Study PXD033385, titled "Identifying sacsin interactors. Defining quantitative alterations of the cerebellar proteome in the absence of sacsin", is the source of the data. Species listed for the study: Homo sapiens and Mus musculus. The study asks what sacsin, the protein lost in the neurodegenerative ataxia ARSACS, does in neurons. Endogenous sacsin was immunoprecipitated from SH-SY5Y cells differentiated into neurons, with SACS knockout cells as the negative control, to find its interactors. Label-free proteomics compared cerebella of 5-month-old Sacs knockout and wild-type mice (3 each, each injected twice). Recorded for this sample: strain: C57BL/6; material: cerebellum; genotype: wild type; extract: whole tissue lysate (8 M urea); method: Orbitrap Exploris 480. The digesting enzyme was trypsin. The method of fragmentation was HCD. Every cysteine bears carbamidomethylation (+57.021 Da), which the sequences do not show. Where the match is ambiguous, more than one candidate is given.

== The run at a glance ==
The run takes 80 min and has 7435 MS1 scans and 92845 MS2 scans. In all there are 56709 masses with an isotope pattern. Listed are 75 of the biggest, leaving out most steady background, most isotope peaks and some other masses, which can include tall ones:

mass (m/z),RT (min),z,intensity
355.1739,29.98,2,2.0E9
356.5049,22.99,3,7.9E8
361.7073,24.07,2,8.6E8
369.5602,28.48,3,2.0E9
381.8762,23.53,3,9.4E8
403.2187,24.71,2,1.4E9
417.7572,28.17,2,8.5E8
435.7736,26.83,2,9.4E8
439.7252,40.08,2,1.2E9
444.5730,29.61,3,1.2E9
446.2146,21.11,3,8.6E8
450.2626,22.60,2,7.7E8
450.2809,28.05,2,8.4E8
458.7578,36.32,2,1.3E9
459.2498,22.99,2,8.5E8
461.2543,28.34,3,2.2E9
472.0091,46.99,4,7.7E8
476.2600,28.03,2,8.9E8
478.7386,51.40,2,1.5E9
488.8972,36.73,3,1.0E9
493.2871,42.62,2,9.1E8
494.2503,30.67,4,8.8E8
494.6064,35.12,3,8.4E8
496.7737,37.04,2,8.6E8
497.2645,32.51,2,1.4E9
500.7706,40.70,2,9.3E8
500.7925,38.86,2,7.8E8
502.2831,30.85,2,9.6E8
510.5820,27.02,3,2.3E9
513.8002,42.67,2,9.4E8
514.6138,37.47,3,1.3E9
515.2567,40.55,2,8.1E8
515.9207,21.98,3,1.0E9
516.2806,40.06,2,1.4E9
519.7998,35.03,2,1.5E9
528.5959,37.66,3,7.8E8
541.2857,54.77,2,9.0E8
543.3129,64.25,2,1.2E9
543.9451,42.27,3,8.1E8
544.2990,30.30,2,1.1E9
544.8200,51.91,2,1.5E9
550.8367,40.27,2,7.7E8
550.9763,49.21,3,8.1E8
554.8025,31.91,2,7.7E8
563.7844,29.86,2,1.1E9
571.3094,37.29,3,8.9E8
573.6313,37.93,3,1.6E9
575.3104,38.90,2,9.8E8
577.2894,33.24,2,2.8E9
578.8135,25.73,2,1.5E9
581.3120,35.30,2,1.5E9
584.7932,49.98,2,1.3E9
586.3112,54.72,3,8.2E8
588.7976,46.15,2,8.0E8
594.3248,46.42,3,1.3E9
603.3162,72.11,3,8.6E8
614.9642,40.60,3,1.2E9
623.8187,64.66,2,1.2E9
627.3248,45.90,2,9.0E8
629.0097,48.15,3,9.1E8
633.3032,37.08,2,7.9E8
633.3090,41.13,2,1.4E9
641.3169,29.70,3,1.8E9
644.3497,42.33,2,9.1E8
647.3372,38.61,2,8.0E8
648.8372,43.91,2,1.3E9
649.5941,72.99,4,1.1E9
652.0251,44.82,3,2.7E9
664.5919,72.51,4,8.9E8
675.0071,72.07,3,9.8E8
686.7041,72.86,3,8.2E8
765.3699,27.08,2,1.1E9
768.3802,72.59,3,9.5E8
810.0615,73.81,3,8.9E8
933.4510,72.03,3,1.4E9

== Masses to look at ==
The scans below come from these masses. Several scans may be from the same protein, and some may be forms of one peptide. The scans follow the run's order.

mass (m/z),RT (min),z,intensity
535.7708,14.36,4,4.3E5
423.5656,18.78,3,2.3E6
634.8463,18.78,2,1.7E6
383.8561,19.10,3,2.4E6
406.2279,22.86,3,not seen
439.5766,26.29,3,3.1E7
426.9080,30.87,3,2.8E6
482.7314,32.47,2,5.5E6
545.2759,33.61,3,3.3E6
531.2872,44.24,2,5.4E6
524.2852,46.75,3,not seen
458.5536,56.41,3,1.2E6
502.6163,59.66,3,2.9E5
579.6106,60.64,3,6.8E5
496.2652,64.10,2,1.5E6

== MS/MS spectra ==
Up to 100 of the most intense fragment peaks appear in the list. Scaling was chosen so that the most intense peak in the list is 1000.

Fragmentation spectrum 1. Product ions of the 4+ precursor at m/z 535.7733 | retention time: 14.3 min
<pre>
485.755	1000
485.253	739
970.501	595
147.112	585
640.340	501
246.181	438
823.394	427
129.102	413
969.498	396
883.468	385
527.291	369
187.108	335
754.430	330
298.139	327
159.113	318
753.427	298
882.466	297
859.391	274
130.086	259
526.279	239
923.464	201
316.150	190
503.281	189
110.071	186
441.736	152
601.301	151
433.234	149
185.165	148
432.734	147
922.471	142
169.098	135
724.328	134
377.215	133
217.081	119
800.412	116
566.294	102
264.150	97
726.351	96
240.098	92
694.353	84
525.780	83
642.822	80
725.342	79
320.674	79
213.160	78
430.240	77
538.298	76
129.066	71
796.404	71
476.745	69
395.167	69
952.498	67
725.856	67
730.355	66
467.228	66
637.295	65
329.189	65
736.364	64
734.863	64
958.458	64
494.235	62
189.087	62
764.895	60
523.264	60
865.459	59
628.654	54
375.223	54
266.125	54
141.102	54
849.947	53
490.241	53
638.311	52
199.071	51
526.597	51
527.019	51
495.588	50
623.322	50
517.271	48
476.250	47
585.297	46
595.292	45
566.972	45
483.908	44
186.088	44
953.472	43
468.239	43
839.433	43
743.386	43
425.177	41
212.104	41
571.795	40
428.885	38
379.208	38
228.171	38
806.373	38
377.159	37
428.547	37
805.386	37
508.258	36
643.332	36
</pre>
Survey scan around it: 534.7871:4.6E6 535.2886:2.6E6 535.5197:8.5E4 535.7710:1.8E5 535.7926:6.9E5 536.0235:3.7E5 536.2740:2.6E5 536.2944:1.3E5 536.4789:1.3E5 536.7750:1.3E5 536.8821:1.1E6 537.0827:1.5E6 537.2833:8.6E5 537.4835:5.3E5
Interpretation: QQGQVAGARGPHGGPSQPTGPR
Certainty: 90%
Lower-ranked matches: n/a
Assignments: immonium H (110.071), b2-NH3 (240.098), y5++ (264.150), y3 (329.189), b4-NH3 (425.177), y4 (430.240), b10-H2O++ (468.239), b11-NH3++ (517.271), b5-H2O (523.264), b11++ (525.780), y5 (527.291), y18+++ (566.972), b12-H2O++ (585.297), b6-NH3 (595.292), y20+++ (628.654), b14-NH3++ (642.822), b16-NH3++ (734.863), y16++ (764.895), y17++ (800.412), y8 (839.433), y18++ (849.947), b10 (953.472)
Further peaks fit a co-eluting peptide: VSELHQEVK, 2+, precursor 534.79. Ions: y1 (147.112), b2 (187.108), y2 (246.181), b3 (316.150), y3 (375.223), y4 (503.281), b5 (566.294), y5 (640.340), b6 (694.353), y6 (753.427), b7 (823.394), y7 (882.466), y8 (969.498)

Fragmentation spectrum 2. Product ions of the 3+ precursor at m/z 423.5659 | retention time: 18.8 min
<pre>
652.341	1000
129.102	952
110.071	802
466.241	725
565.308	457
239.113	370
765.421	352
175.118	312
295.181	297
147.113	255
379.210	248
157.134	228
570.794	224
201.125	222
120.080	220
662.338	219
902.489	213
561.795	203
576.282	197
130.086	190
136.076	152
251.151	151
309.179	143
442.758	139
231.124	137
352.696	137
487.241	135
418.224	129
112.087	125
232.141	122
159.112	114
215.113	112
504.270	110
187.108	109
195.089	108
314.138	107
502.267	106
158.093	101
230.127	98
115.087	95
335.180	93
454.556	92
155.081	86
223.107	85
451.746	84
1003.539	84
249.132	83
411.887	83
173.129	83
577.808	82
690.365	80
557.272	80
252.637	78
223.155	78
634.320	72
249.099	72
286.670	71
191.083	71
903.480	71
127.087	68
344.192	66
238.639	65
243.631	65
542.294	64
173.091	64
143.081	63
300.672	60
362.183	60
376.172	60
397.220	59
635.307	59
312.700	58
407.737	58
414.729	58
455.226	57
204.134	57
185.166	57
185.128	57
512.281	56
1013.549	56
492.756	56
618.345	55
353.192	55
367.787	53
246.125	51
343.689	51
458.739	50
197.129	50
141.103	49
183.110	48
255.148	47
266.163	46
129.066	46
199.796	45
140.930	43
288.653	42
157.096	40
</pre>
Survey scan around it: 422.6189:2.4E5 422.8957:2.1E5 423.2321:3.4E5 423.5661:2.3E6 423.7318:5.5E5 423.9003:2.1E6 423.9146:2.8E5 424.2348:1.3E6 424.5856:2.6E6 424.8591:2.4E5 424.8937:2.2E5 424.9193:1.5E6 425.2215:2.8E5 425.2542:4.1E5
Interpretation: KHTHLSVSFGR
Certainty: 99%
Lower-ranked matches: n/a
Assignments: immonium H (110.071), immonium R-NH3 (112.087), immonium F (120.080), y1-NH3 (158.093), internal SV-CO (159.112), internal LS-CO (173.129), y1 (175.118), internal SV (187.108), internal LS (201.125), y2-NH3 (215.113), internal HL-CO (223.155), y2 (232.141), internal HT (239.113), b4-H2O++ (243.631), b2-NH3 (249.132), internal HL (251.151), b4++ (252.637), b2 (266.163), b5-NH3++ (300.672), b5++ (309.179), y9+++ (335.180), b6-H2O++ (343.689), b6++ (352.696), y3-NH3 (362.183), internal HTH (376.172), y3 (379.210), y8++ (451.746), y4 (466.241), b4-NH3 (487.241), y9++ (502.267), b4 (504.270), y10-H2O++ (561.795), y5 (565.308), y10++ (570.794), y6-H2O (634.320), y6-NH3 (635.307), y6 (652.341), y7 (765.421), y8 (902.489), y9 (1003.539)

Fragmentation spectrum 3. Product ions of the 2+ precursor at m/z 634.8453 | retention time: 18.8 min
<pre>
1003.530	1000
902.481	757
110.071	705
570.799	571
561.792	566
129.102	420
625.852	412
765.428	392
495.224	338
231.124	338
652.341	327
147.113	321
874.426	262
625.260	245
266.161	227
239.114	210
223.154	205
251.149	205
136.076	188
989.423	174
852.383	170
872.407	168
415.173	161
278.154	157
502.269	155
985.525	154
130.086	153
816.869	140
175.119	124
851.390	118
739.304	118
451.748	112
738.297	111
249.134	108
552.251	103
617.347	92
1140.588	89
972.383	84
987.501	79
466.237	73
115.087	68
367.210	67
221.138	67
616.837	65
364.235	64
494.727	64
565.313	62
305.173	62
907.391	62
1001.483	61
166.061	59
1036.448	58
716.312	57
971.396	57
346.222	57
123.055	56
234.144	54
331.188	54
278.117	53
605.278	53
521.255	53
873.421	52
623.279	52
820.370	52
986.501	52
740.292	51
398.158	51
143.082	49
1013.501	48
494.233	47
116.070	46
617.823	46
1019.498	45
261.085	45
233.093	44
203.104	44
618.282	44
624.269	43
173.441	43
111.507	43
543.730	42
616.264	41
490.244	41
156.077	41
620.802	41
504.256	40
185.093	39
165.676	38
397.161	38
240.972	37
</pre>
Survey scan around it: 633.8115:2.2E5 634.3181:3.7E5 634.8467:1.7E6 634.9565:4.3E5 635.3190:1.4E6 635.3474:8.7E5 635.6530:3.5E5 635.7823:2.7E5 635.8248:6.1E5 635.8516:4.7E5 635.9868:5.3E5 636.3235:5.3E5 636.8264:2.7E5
The same neutral mass as scan 2, at another charge and at about the same time. The peaks in common include that scan's y5, y6, y7, y8, y8++, y9, y9++ and y10++.
Interpretation: KHTHLSVSFGR
Certainty: 99%
Lower-ranked matches: n/a
Assignments: immonium H (110.071), y1 (175.119), internal HL-CO (223.154), internal HT (239.114), b2-NH3 (249.134), internal HL (251.149), b2 (266.161), b3 (367.210), y8++ (451.748), y4 (466.237), y9++ (502.269), y10-H2O++ (561.792), y5 (565.313), y10++ (570.799), b5 (617.347), y6 (652.341), y7 (765.428), y8 (902.481), y9-H2O (985.525), y9-NH3 (986.501), y9 (1003.530), y10 (1140.588)

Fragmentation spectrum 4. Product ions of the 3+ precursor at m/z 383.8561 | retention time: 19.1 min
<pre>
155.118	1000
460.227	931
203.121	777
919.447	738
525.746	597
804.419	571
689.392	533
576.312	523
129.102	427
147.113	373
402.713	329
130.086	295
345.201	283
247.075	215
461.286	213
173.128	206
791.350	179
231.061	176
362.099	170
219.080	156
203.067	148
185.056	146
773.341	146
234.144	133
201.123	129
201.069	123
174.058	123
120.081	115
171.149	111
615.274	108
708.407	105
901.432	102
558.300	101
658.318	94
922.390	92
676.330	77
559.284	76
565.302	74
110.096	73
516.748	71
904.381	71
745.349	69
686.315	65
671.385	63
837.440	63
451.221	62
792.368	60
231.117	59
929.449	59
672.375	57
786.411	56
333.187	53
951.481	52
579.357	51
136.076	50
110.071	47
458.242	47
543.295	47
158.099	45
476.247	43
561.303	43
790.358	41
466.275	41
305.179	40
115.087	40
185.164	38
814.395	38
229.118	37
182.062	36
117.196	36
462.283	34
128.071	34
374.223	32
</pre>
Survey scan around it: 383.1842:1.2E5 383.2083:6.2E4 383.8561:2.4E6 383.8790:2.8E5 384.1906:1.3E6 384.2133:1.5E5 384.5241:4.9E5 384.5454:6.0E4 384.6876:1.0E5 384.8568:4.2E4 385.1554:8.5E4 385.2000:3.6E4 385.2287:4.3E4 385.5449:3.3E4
Interpretation: VMDDLDRASK
Certainty: 99%
Lower-ranked matches: n/a
Assignments: y1-H2O (129.102), y1-NH3 (130.086), y1 (147.113), internal DL-CO (201.123), internal DD-CO (203.067), a2 (203.121), internal MD-CO (219.080), internal DL (229.118), internal DD (231.061), b2 (231.117), y2 (234.144), internal MD (247.075), y3 (305.179), y6++ (345.201), internal MDD (362.099), y7++ (402.713), y8-H2O++ (451.221), y8++ (460.227), y4 (461.286), y9-H2O++ (516.748), y9++ (525.746), y5-H2O (558.300), y5-NH3 (559.284), y5 (576.312), y6-H2O (671.385), y6-NH3 (672.375), y6 (689.392), y7-H2O (786.411), y7 (804.419), y8-H2O (901.432), y8 (919.447)

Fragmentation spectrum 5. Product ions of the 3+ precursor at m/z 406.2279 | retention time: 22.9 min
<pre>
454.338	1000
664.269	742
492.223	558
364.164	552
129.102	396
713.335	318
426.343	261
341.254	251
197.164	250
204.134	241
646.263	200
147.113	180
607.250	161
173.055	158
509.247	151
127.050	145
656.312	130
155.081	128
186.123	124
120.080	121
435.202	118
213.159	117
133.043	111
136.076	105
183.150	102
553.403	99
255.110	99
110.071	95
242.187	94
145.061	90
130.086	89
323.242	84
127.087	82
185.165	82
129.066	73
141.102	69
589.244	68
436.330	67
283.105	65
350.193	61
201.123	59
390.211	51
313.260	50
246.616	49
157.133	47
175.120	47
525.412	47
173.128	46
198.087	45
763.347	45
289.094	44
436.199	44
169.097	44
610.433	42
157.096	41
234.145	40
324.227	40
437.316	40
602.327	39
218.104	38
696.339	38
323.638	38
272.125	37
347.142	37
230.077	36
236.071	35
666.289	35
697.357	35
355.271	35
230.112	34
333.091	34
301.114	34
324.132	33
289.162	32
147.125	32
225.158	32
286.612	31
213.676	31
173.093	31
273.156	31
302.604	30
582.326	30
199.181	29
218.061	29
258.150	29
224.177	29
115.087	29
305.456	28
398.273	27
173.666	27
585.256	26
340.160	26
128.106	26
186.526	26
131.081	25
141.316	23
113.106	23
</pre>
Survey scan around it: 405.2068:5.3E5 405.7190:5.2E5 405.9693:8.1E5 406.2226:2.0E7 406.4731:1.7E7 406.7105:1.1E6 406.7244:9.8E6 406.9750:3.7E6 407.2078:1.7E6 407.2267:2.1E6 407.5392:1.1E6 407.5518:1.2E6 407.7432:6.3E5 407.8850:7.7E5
Interpretation: KLVIVGDGACGK
Certainty: 99%
Lower-ranked matches: n/a
Assignments: internal GA (129.066), y1-H2O (129.102), y1-NH3 (130.086), immonium C(cam) (133.043), internal GD-CO (145.061), y1 (147.113), internal VG (157.096), internal GD (173.055), internal LV-CO (185.165), y2-H2O (186.123), y2 (204.134), internal LV (213.159), internal CG (218.061), y4++ (218.104), b2-H2O (224.177), b2-NH3 (225.158), internal GDG (230.077), b2 (242.187), y5++ (246.616), internal VGD (272.125), internal GDGA (301.114), a3 (313.260), b3-H2O (323.242), y7-H2O++ (323.638), b3-NH3 (324.227), b3 (341.254), y3-NH3 (347.142), y3 (364.164), a4 (426.343), y4 (435.202), b4-H2O (436.330), b4-NH3 (437.316), b4 (454.338), y5 (492.223), a5 (525.412), b5 (553.403), y6-H2O (589.244), y6 (607.250), b6 (610.433), y7-H2O (646.263), y7 (664.269), y8 (763.347)

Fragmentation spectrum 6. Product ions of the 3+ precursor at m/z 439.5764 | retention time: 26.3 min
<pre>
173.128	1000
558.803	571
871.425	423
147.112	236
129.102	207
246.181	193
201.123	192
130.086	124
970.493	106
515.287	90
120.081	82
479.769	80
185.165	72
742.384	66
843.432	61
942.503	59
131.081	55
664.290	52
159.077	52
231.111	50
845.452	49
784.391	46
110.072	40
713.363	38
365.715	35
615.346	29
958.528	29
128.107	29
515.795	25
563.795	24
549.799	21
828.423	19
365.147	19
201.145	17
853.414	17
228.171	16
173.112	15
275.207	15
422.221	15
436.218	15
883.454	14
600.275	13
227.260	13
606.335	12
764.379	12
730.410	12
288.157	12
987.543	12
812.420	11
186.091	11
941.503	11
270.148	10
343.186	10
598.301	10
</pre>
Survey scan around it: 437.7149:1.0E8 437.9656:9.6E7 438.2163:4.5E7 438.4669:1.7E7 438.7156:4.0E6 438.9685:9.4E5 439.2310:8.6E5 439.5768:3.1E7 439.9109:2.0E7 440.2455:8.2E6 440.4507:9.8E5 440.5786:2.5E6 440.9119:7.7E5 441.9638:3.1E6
Interpretation: SLSAIDRAGAEVK
Certainty: 99%
Lower-ranked matches: n/a
Assignments: y1-H2O (129.102), y1-NH3 (130.086), internal SA-CO (131.081), y1 (147.112), internal SA (159.077), a2 (173.128), b2 (201.123), y2-H2O (228.171), y2 (246.181), b3-H2O (270.148), b3 (288.157), y7++ (365.715), y9++ (479.769), y10++ (515.287), y11-H2O++ (549.799), y11++ (558.803), y12-H2O++ (606.335), y12++ (615.346), y7 (730.410), y8-NH3 (828.423), y8 (845.452), y9-NH3 (941.503), b10 (942.503), y9 (958.528)

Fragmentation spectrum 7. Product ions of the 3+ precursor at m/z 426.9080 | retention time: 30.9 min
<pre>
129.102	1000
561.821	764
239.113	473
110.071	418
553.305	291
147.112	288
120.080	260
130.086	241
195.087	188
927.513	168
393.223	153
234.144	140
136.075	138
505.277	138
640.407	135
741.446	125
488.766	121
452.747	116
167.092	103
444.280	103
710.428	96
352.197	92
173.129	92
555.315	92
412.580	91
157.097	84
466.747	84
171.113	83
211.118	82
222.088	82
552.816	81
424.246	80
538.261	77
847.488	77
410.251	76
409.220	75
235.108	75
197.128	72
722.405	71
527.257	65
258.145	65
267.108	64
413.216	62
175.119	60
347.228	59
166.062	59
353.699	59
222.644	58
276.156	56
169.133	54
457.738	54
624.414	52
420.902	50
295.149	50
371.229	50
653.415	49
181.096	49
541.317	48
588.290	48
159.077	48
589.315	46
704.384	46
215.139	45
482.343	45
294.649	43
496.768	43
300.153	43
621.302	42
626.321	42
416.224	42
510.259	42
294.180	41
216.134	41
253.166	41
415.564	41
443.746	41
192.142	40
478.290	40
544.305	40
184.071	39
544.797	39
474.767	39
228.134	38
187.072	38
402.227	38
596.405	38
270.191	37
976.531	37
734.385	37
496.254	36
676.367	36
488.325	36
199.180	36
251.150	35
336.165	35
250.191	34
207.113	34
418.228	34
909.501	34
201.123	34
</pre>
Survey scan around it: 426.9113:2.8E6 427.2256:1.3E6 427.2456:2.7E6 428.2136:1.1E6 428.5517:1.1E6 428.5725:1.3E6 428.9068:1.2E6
Interpretation: THLGETLT[Dehydrated]PLSK
Certainty: 75%
Lower-ranked matches: THLGET[Dehydrated]LTPLSK (10%)
Assignments, taking the likeliest candidate: immonium H (110.071), y1-H2O (129.102), y1-NH3 (130.086), y1 (147.112), a2 (211.118), y2-H2O (216.134), y4++ (222.644), y2 (234.144), b2 (239.113), internal LT[Dehydrated]P (294.180), internal LGE (300.153), y3 (347.228), b3 (352.197), y7++ (371.229), y11+++ (393.223), b4 (409.220), parent-H2O+++ (420.902), y4 (444.280), b9-H2O++ (457.738), b9++ (466.747), b5 (538.261), b6-H2O (621.302), y6 (640.407), b7-H2O (734.385), y7 (741.446), y9-H2O (909.501), y9 (927.513)

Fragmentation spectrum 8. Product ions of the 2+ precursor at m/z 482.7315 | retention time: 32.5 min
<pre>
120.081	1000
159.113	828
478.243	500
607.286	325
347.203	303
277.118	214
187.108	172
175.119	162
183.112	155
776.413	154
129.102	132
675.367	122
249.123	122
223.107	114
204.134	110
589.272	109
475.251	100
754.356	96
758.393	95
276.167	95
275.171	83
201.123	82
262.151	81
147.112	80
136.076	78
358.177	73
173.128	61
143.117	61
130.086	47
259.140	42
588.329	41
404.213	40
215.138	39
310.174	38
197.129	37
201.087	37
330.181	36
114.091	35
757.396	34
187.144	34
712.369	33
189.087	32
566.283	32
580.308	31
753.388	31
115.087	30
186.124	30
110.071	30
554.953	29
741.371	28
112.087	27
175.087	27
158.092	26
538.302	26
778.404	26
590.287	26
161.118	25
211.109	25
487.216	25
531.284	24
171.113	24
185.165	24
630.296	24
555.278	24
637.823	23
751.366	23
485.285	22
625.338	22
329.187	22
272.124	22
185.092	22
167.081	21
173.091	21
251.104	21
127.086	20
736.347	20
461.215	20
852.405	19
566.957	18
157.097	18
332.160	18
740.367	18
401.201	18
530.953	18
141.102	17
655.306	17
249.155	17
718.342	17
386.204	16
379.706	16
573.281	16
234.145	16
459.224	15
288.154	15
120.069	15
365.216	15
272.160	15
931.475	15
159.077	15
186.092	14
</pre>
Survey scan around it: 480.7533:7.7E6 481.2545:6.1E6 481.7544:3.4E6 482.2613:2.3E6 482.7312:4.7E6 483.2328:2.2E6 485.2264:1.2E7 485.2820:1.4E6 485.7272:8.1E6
Interpretation: [Glu->pyro-Glu]-EVFEMATR
Certainty: 75%
Lower-ranked matches: n/a
Assignments: immonium R-NH3 (112.087), immonium F (120.081), y1-NH3 (158.092), internal AT (173.091), y1 (175.119), a2 (183.112), b2 (211.109), internal FE-CO (249.123), y2-NH3 (259.140), y2 (276.167), internal FE (277.118), a3 (330.181), y3 (347.203), b3 (358.177), a4 (459.224), y4-NH3 (461.215), y4 (478.243), b4 (487.216), y5-H2O (589.272), y5 (607.286), y6-H2O (736.347), y6 (754.356)

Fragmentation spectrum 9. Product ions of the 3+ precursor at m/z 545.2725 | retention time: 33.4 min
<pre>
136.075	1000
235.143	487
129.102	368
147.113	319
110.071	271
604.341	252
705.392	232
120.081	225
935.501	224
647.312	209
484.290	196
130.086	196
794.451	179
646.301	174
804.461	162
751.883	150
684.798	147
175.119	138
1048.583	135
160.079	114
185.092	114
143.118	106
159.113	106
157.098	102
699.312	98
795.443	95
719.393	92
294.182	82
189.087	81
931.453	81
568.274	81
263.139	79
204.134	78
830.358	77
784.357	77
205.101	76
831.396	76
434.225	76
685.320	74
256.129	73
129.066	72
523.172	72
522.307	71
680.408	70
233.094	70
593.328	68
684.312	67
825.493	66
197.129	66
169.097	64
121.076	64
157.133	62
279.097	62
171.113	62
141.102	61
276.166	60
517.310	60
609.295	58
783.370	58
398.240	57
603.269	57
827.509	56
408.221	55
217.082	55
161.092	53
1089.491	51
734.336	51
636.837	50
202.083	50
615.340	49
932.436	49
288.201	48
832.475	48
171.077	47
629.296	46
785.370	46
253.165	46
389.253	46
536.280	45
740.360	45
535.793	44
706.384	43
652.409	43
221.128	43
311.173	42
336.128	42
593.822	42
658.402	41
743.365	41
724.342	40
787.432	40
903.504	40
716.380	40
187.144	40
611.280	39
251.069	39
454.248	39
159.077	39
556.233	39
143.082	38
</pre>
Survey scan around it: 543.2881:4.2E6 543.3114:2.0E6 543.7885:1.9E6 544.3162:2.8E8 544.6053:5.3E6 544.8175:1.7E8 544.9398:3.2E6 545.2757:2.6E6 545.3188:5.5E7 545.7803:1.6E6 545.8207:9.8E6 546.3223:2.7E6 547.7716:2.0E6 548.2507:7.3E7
Interpretation: MTESHLMVTSQTLR
Certainty: 99%
Lower-ranked matches: n/a
Assignments: immonium H (110.071), y1 (175.119), a2 (205.101), b2 (233.094), y2 (288.201), y3 (389.253), y4 (517.310), y10++ (593.328), y5 (604.341), y11++ (636.837), b6 (699.312), y6 (705.392), y13-NH3++ (743.365), y13++ (751.883), y7-NH3 (787.432), y7 (804.461), b7 (830.358), y8 (935.501), y9 (1048.583)

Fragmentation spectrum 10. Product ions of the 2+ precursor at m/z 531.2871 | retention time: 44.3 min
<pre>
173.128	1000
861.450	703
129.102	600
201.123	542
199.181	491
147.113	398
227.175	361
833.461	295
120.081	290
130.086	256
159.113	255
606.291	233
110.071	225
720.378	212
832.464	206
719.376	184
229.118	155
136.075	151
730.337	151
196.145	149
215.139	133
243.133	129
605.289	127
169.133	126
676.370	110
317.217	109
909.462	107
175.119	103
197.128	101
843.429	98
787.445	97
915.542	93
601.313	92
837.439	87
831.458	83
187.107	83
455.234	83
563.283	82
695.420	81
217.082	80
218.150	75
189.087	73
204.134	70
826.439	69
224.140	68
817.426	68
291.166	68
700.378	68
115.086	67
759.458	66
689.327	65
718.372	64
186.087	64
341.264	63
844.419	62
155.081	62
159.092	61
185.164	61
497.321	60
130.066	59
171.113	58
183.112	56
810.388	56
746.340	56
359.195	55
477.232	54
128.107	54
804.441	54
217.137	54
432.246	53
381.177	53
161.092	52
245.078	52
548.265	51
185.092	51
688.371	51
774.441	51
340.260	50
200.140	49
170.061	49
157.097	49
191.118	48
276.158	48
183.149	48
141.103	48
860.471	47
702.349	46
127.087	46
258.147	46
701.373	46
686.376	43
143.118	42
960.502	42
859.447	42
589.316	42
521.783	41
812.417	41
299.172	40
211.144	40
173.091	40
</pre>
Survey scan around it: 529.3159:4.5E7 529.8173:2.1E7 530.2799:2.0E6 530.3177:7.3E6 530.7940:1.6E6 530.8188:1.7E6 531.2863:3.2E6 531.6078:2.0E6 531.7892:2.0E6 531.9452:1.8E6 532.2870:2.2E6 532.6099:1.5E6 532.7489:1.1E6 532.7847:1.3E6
Interpretation: TVGQLMDGLK
Certainty: 99%
Lower-ranked matches: n/a
Assignments: y1-H2O (129.102), y1-NH3 (130.086), y1 (147.113), a2 (173.128), b2-H2O (183.112), b2 (201.123), b3 (258.147), internal GQL (299.172), y3 (317.217), y4 (432.246), y5 (563.283), y6 (676.370), y8-H2O (843.429), y8-NH3 (844.419), y8 (861.450)

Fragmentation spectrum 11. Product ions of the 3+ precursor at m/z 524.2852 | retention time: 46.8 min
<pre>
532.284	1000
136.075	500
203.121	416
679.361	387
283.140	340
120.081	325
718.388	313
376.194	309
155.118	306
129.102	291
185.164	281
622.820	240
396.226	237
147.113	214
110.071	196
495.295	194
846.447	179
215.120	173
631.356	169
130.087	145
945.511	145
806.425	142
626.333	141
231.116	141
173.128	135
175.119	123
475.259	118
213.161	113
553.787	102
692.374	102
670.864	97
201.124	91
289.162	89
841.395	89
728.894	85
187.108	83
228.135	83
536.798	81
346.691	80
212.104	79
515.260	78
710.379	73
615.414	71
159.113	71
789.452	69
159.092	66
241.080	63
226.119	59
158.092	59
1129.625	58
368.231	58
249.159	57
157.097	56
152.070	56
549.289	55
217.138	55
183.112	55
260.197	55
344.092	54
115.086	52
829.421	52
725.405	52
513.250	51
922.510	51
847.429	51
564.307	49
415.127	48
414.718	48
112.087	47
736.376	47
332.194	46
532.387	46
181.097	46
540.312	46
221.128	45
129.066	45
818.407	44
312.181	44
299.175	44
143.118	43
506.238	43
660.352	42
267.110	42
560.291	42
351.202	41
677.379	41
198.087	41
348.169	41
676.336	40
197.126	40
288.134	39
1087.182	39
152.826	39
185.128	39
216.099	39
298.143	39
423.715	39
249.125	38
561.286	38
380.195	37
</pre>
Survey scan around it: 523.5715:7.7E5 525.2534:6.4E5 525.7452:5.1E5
Interpretation: VMPNAIVQSVGVSGGR
Certainty: 99%
Lower-ranked matches: n/a
Assignments: immonium R-NH3 (112.087), y1-NH3 (158.092), y1 (175.119), a2 (203.121), b2 (231.116), internal PNA (283.140), y3 (289.162), y4 (376.194), internal PNAI (396.226), y9-H2O++ (414.718), y5 (475.259), internal PNAIV (495.295), b5 (513.250), y6-NH3 (515.260), y6 (532.284), b6 (626.333), y7 (631.356), y14++ (670.864), y8 (718.388), b7 (725.405), y15++ (736.376), y9-NH3 (829.421), y9 (846.447), y10 (945.511), y12 (1129.625)

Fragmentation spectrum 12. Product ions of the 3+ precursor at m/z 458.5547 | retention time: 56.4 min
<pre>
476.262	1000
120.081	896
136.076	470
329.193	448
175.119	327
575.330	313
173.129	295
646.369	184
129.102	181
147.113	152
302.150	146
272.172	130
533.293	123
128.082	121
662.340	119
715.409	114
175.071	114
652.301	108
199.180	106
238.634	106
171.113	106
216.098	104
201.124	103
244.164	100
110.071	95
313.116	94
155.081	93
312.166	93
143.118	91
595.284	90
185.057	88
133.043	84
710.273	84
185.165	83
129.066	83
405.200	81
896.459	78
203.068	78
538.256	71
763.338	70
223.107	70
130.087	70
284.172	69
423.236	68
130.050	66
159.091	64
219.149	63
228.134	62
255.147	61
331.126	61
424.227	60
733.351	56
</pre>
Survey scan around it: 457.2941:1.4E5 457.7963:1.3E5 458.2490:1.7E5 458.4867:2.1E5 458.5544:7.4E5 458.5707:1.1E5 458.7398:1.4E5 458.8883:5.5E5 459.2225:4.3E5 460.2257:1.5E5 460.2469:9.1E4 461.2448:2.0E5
Interpretation: DSQFSYAVFGPR
Certainty: 99%
Lower-ranked matches: n/a
Assignments: immonium F (120.081), immonium Y (136.076), internal AV-CO (143.118), internal GP (155.081), internal AV (171.113), a2 (175.071), y1 (175.119), b2-H2O (185.057), b2 (203.068), internal SQ (216.098), y4++ (238.634), y2-NH3 (255.147), y2 (272.172), internal FGP (302.150), y3-NH3 (312.166), b3-H2O (313.116), y3 (329.193), b3 (331.126), y4 (476.262), y5 (575.330), y6 (646.369), b6-H2O (710.273), y8 (896.459)

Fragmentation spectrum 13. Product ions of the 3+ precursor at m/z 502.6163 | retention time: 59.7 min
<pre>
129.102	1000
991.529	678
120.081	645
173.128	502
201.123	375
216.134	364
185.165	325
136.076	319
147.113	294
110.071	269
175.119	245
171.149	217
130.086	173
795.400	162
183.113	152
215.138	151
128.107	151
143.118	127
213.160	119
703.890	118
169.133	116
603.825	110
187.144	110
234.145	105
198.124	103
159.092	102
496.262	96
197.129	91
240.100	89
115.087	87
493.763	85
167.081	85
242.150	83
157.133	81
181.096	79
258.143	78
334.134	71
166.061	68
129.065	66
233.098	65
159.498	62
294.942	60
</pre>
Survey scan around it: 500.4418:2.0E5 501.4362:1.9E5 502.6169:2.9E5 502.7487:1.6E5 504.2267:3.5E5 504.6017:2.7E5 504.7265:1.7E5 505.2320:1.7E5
Interpretation: VTVSKPVWDFLSK
Certainty: 99%
Lower-ranked matches: n/a
Assignments: immonium F (120.081), y1-H2O (129.102), y1-NH3 (130.086), y1 (147.113), immonium W (159.092), internal PV-CO (169.133), a2 (173.128), b2-H2O (183.113), internal PV (197.129), b2 (201.123), y2-H2O (216.134), y2 (234.145), y8++ (496.262), y10++ (603.825), y12++ (703.890), y6 (795.400), y8 (991.529)

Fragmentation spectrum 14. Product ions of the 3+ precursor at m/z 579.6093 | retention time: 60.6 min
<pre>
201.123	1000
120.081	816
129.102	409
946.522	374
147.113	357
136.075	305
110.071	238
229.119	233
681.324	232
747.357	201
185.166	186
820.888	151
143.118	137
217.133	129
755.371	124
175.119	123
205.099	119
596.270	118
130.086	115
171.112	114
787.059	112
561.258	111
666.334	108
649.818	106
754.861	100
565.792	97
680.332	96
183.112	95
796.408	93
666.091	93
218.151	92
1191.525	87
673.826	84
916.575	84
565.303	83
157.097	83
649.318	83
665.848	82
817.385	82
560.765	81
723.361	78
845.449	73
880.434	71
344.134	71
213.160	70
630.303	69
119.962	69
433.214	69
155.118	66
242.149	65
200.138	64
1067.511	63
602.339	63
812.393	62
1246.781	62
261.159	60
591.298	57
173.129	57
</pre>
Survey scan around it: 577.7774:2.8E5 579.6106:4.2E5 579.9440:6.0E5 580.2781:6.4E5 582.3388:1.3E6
Interpretation: DLFGLASSEHDLSM[Oxidation]AK
Certainty: 99%
Lower-ranked matches: n/a
Assignments: immonium H (110.071), immonium F (120.081), y1-H2O (129.102), y1-NH3 (130.086), internal GL-CO (143.118), y1 (147.113), internal GL (171.112), y2-H2O (200.138), a2 (201.123), internal FG (205.099), y2 (218.151), b2 (229.119), internal GLA (242.149), internal LF (261.159), b4 (433.214), y5 (565.303), y11++ (596.270), y6 (680.332), y13++ (681.324), y14++ (754.861), y7 (817.385), y11 (1191.525)

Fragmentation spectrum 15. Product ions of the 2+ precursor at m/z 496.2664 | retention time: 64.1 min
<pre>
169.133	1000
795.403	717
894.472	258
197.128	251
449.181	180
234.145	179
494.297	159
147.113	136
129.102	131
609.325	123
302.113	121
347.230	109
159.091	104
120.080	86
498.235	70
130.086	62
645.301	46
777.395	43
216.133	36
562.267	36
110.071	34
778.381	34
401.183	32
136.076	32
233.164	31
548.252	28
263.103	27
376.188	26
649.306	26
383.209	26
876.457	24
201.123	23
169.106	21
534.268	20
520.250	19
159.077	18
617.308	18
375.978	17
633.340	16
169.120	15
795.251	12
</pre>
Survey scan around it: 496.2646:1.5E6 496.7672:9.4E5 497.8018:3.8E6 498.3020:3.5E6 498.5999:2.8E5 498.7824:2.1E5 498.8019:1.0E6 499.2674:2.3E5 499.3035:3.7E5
Relative to scan 13, the neutral mass is about 514.31 Da lighter. Shared peaks include scan 13's y1, y2 and y6.
Interpretation: PVWDFLSK
Certainty: 99%
Lower-ranked matches: n/a
Assignments: immonium F (120.080), y1-H2O (129.102), y1-NH3 (130.086), y1 (147.113), immonium W (159.091), a2 (169.133), b2 (197.128), internal LS (201.123), y2-H2O (216.133), y2 (234.145), internal DF (263.103), internal WD (302.113), y3 (347.230), internal DFL (376.188), b3 (383.209), internal VWD (401.183), internal WDF (449.181), y4 (494.297), b4 (498.235), internal VWDF (548.252), internal WDFL (562.267), y5 (609.325), a5 (617.308), b5 (645.301), y6-H2O (777.395), y6-NH3 (778.381), y6 (795.403), y7-H2O (876.457), y7 (894.472)

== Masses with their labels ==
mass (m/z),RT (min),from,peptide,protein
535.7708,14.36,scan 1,QQGQVAGARGPHGGPSQPTGPR,Bsn
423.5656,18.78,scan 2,KHTHLSVSFGR,Igsf8
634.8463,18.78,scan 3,KHTHLSVSFGR,Igsf8
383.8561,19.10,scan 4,VMDDLDRASK,Aars1
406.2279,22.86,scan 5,KLVIVGDGACGK,Rhoa (or a close relative)
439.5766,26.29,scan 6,SLSAIDRAGAEVK,Aifm1
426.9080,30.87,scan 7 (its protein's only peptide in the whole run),THLGETLT[Dehydrated]PLSK (site uncertain),Vgf (rests on one peptide)
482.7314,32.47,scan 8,[Glu->pyro-Glu]-EVFEMATR (uncertain),"Rhoa (or a close relative), if the peptide is right"
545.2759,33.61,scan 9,MTESHLMVTSQTLR,Appl2
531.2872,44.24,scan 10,TVGQLMDGLK,Enpp2
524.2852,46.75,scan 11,VMPNAIVQSVGVSGGR,Aifm1
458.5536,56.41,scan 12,DSQFSYAVFGPR,Igsf8
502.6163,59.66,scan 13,VTVSKPVWDFLSK,Dtx3
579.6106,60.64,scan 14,DLFGLASSEHDLSM[Oxidation]AK,Appl2
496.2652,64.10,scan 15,PVWDFLSK,Dtx3

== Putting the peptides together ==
- Scans 2, 3 and 12: 2 peptides of Immunoglobulin superfamily member 8 (Igsf8, Q8R366). These scans cover residues 81-92 and 192-202 of its 611 residues.
- Scans 6 and 11: 2 peptides of Apoptosis-inducing factor 1, mitochondrial (Aifm1, Q9Z0X1). These scans cover residues 265-277 and 362-377 of its 612 residues.
- Scans 9 and 14: 2 peptides of DCC-interacting protein 13-beta (Appl2, Q8K3G9). These scans cover residues 131-146 and 530-543 of its 662 residues.
- Scans 13 and 15: 2 peptides of Probable E3 ubiquitin-protein ligase DTX3 (Dtx3, Q80V91). These scans cover residues 19-31 of its 347 residues.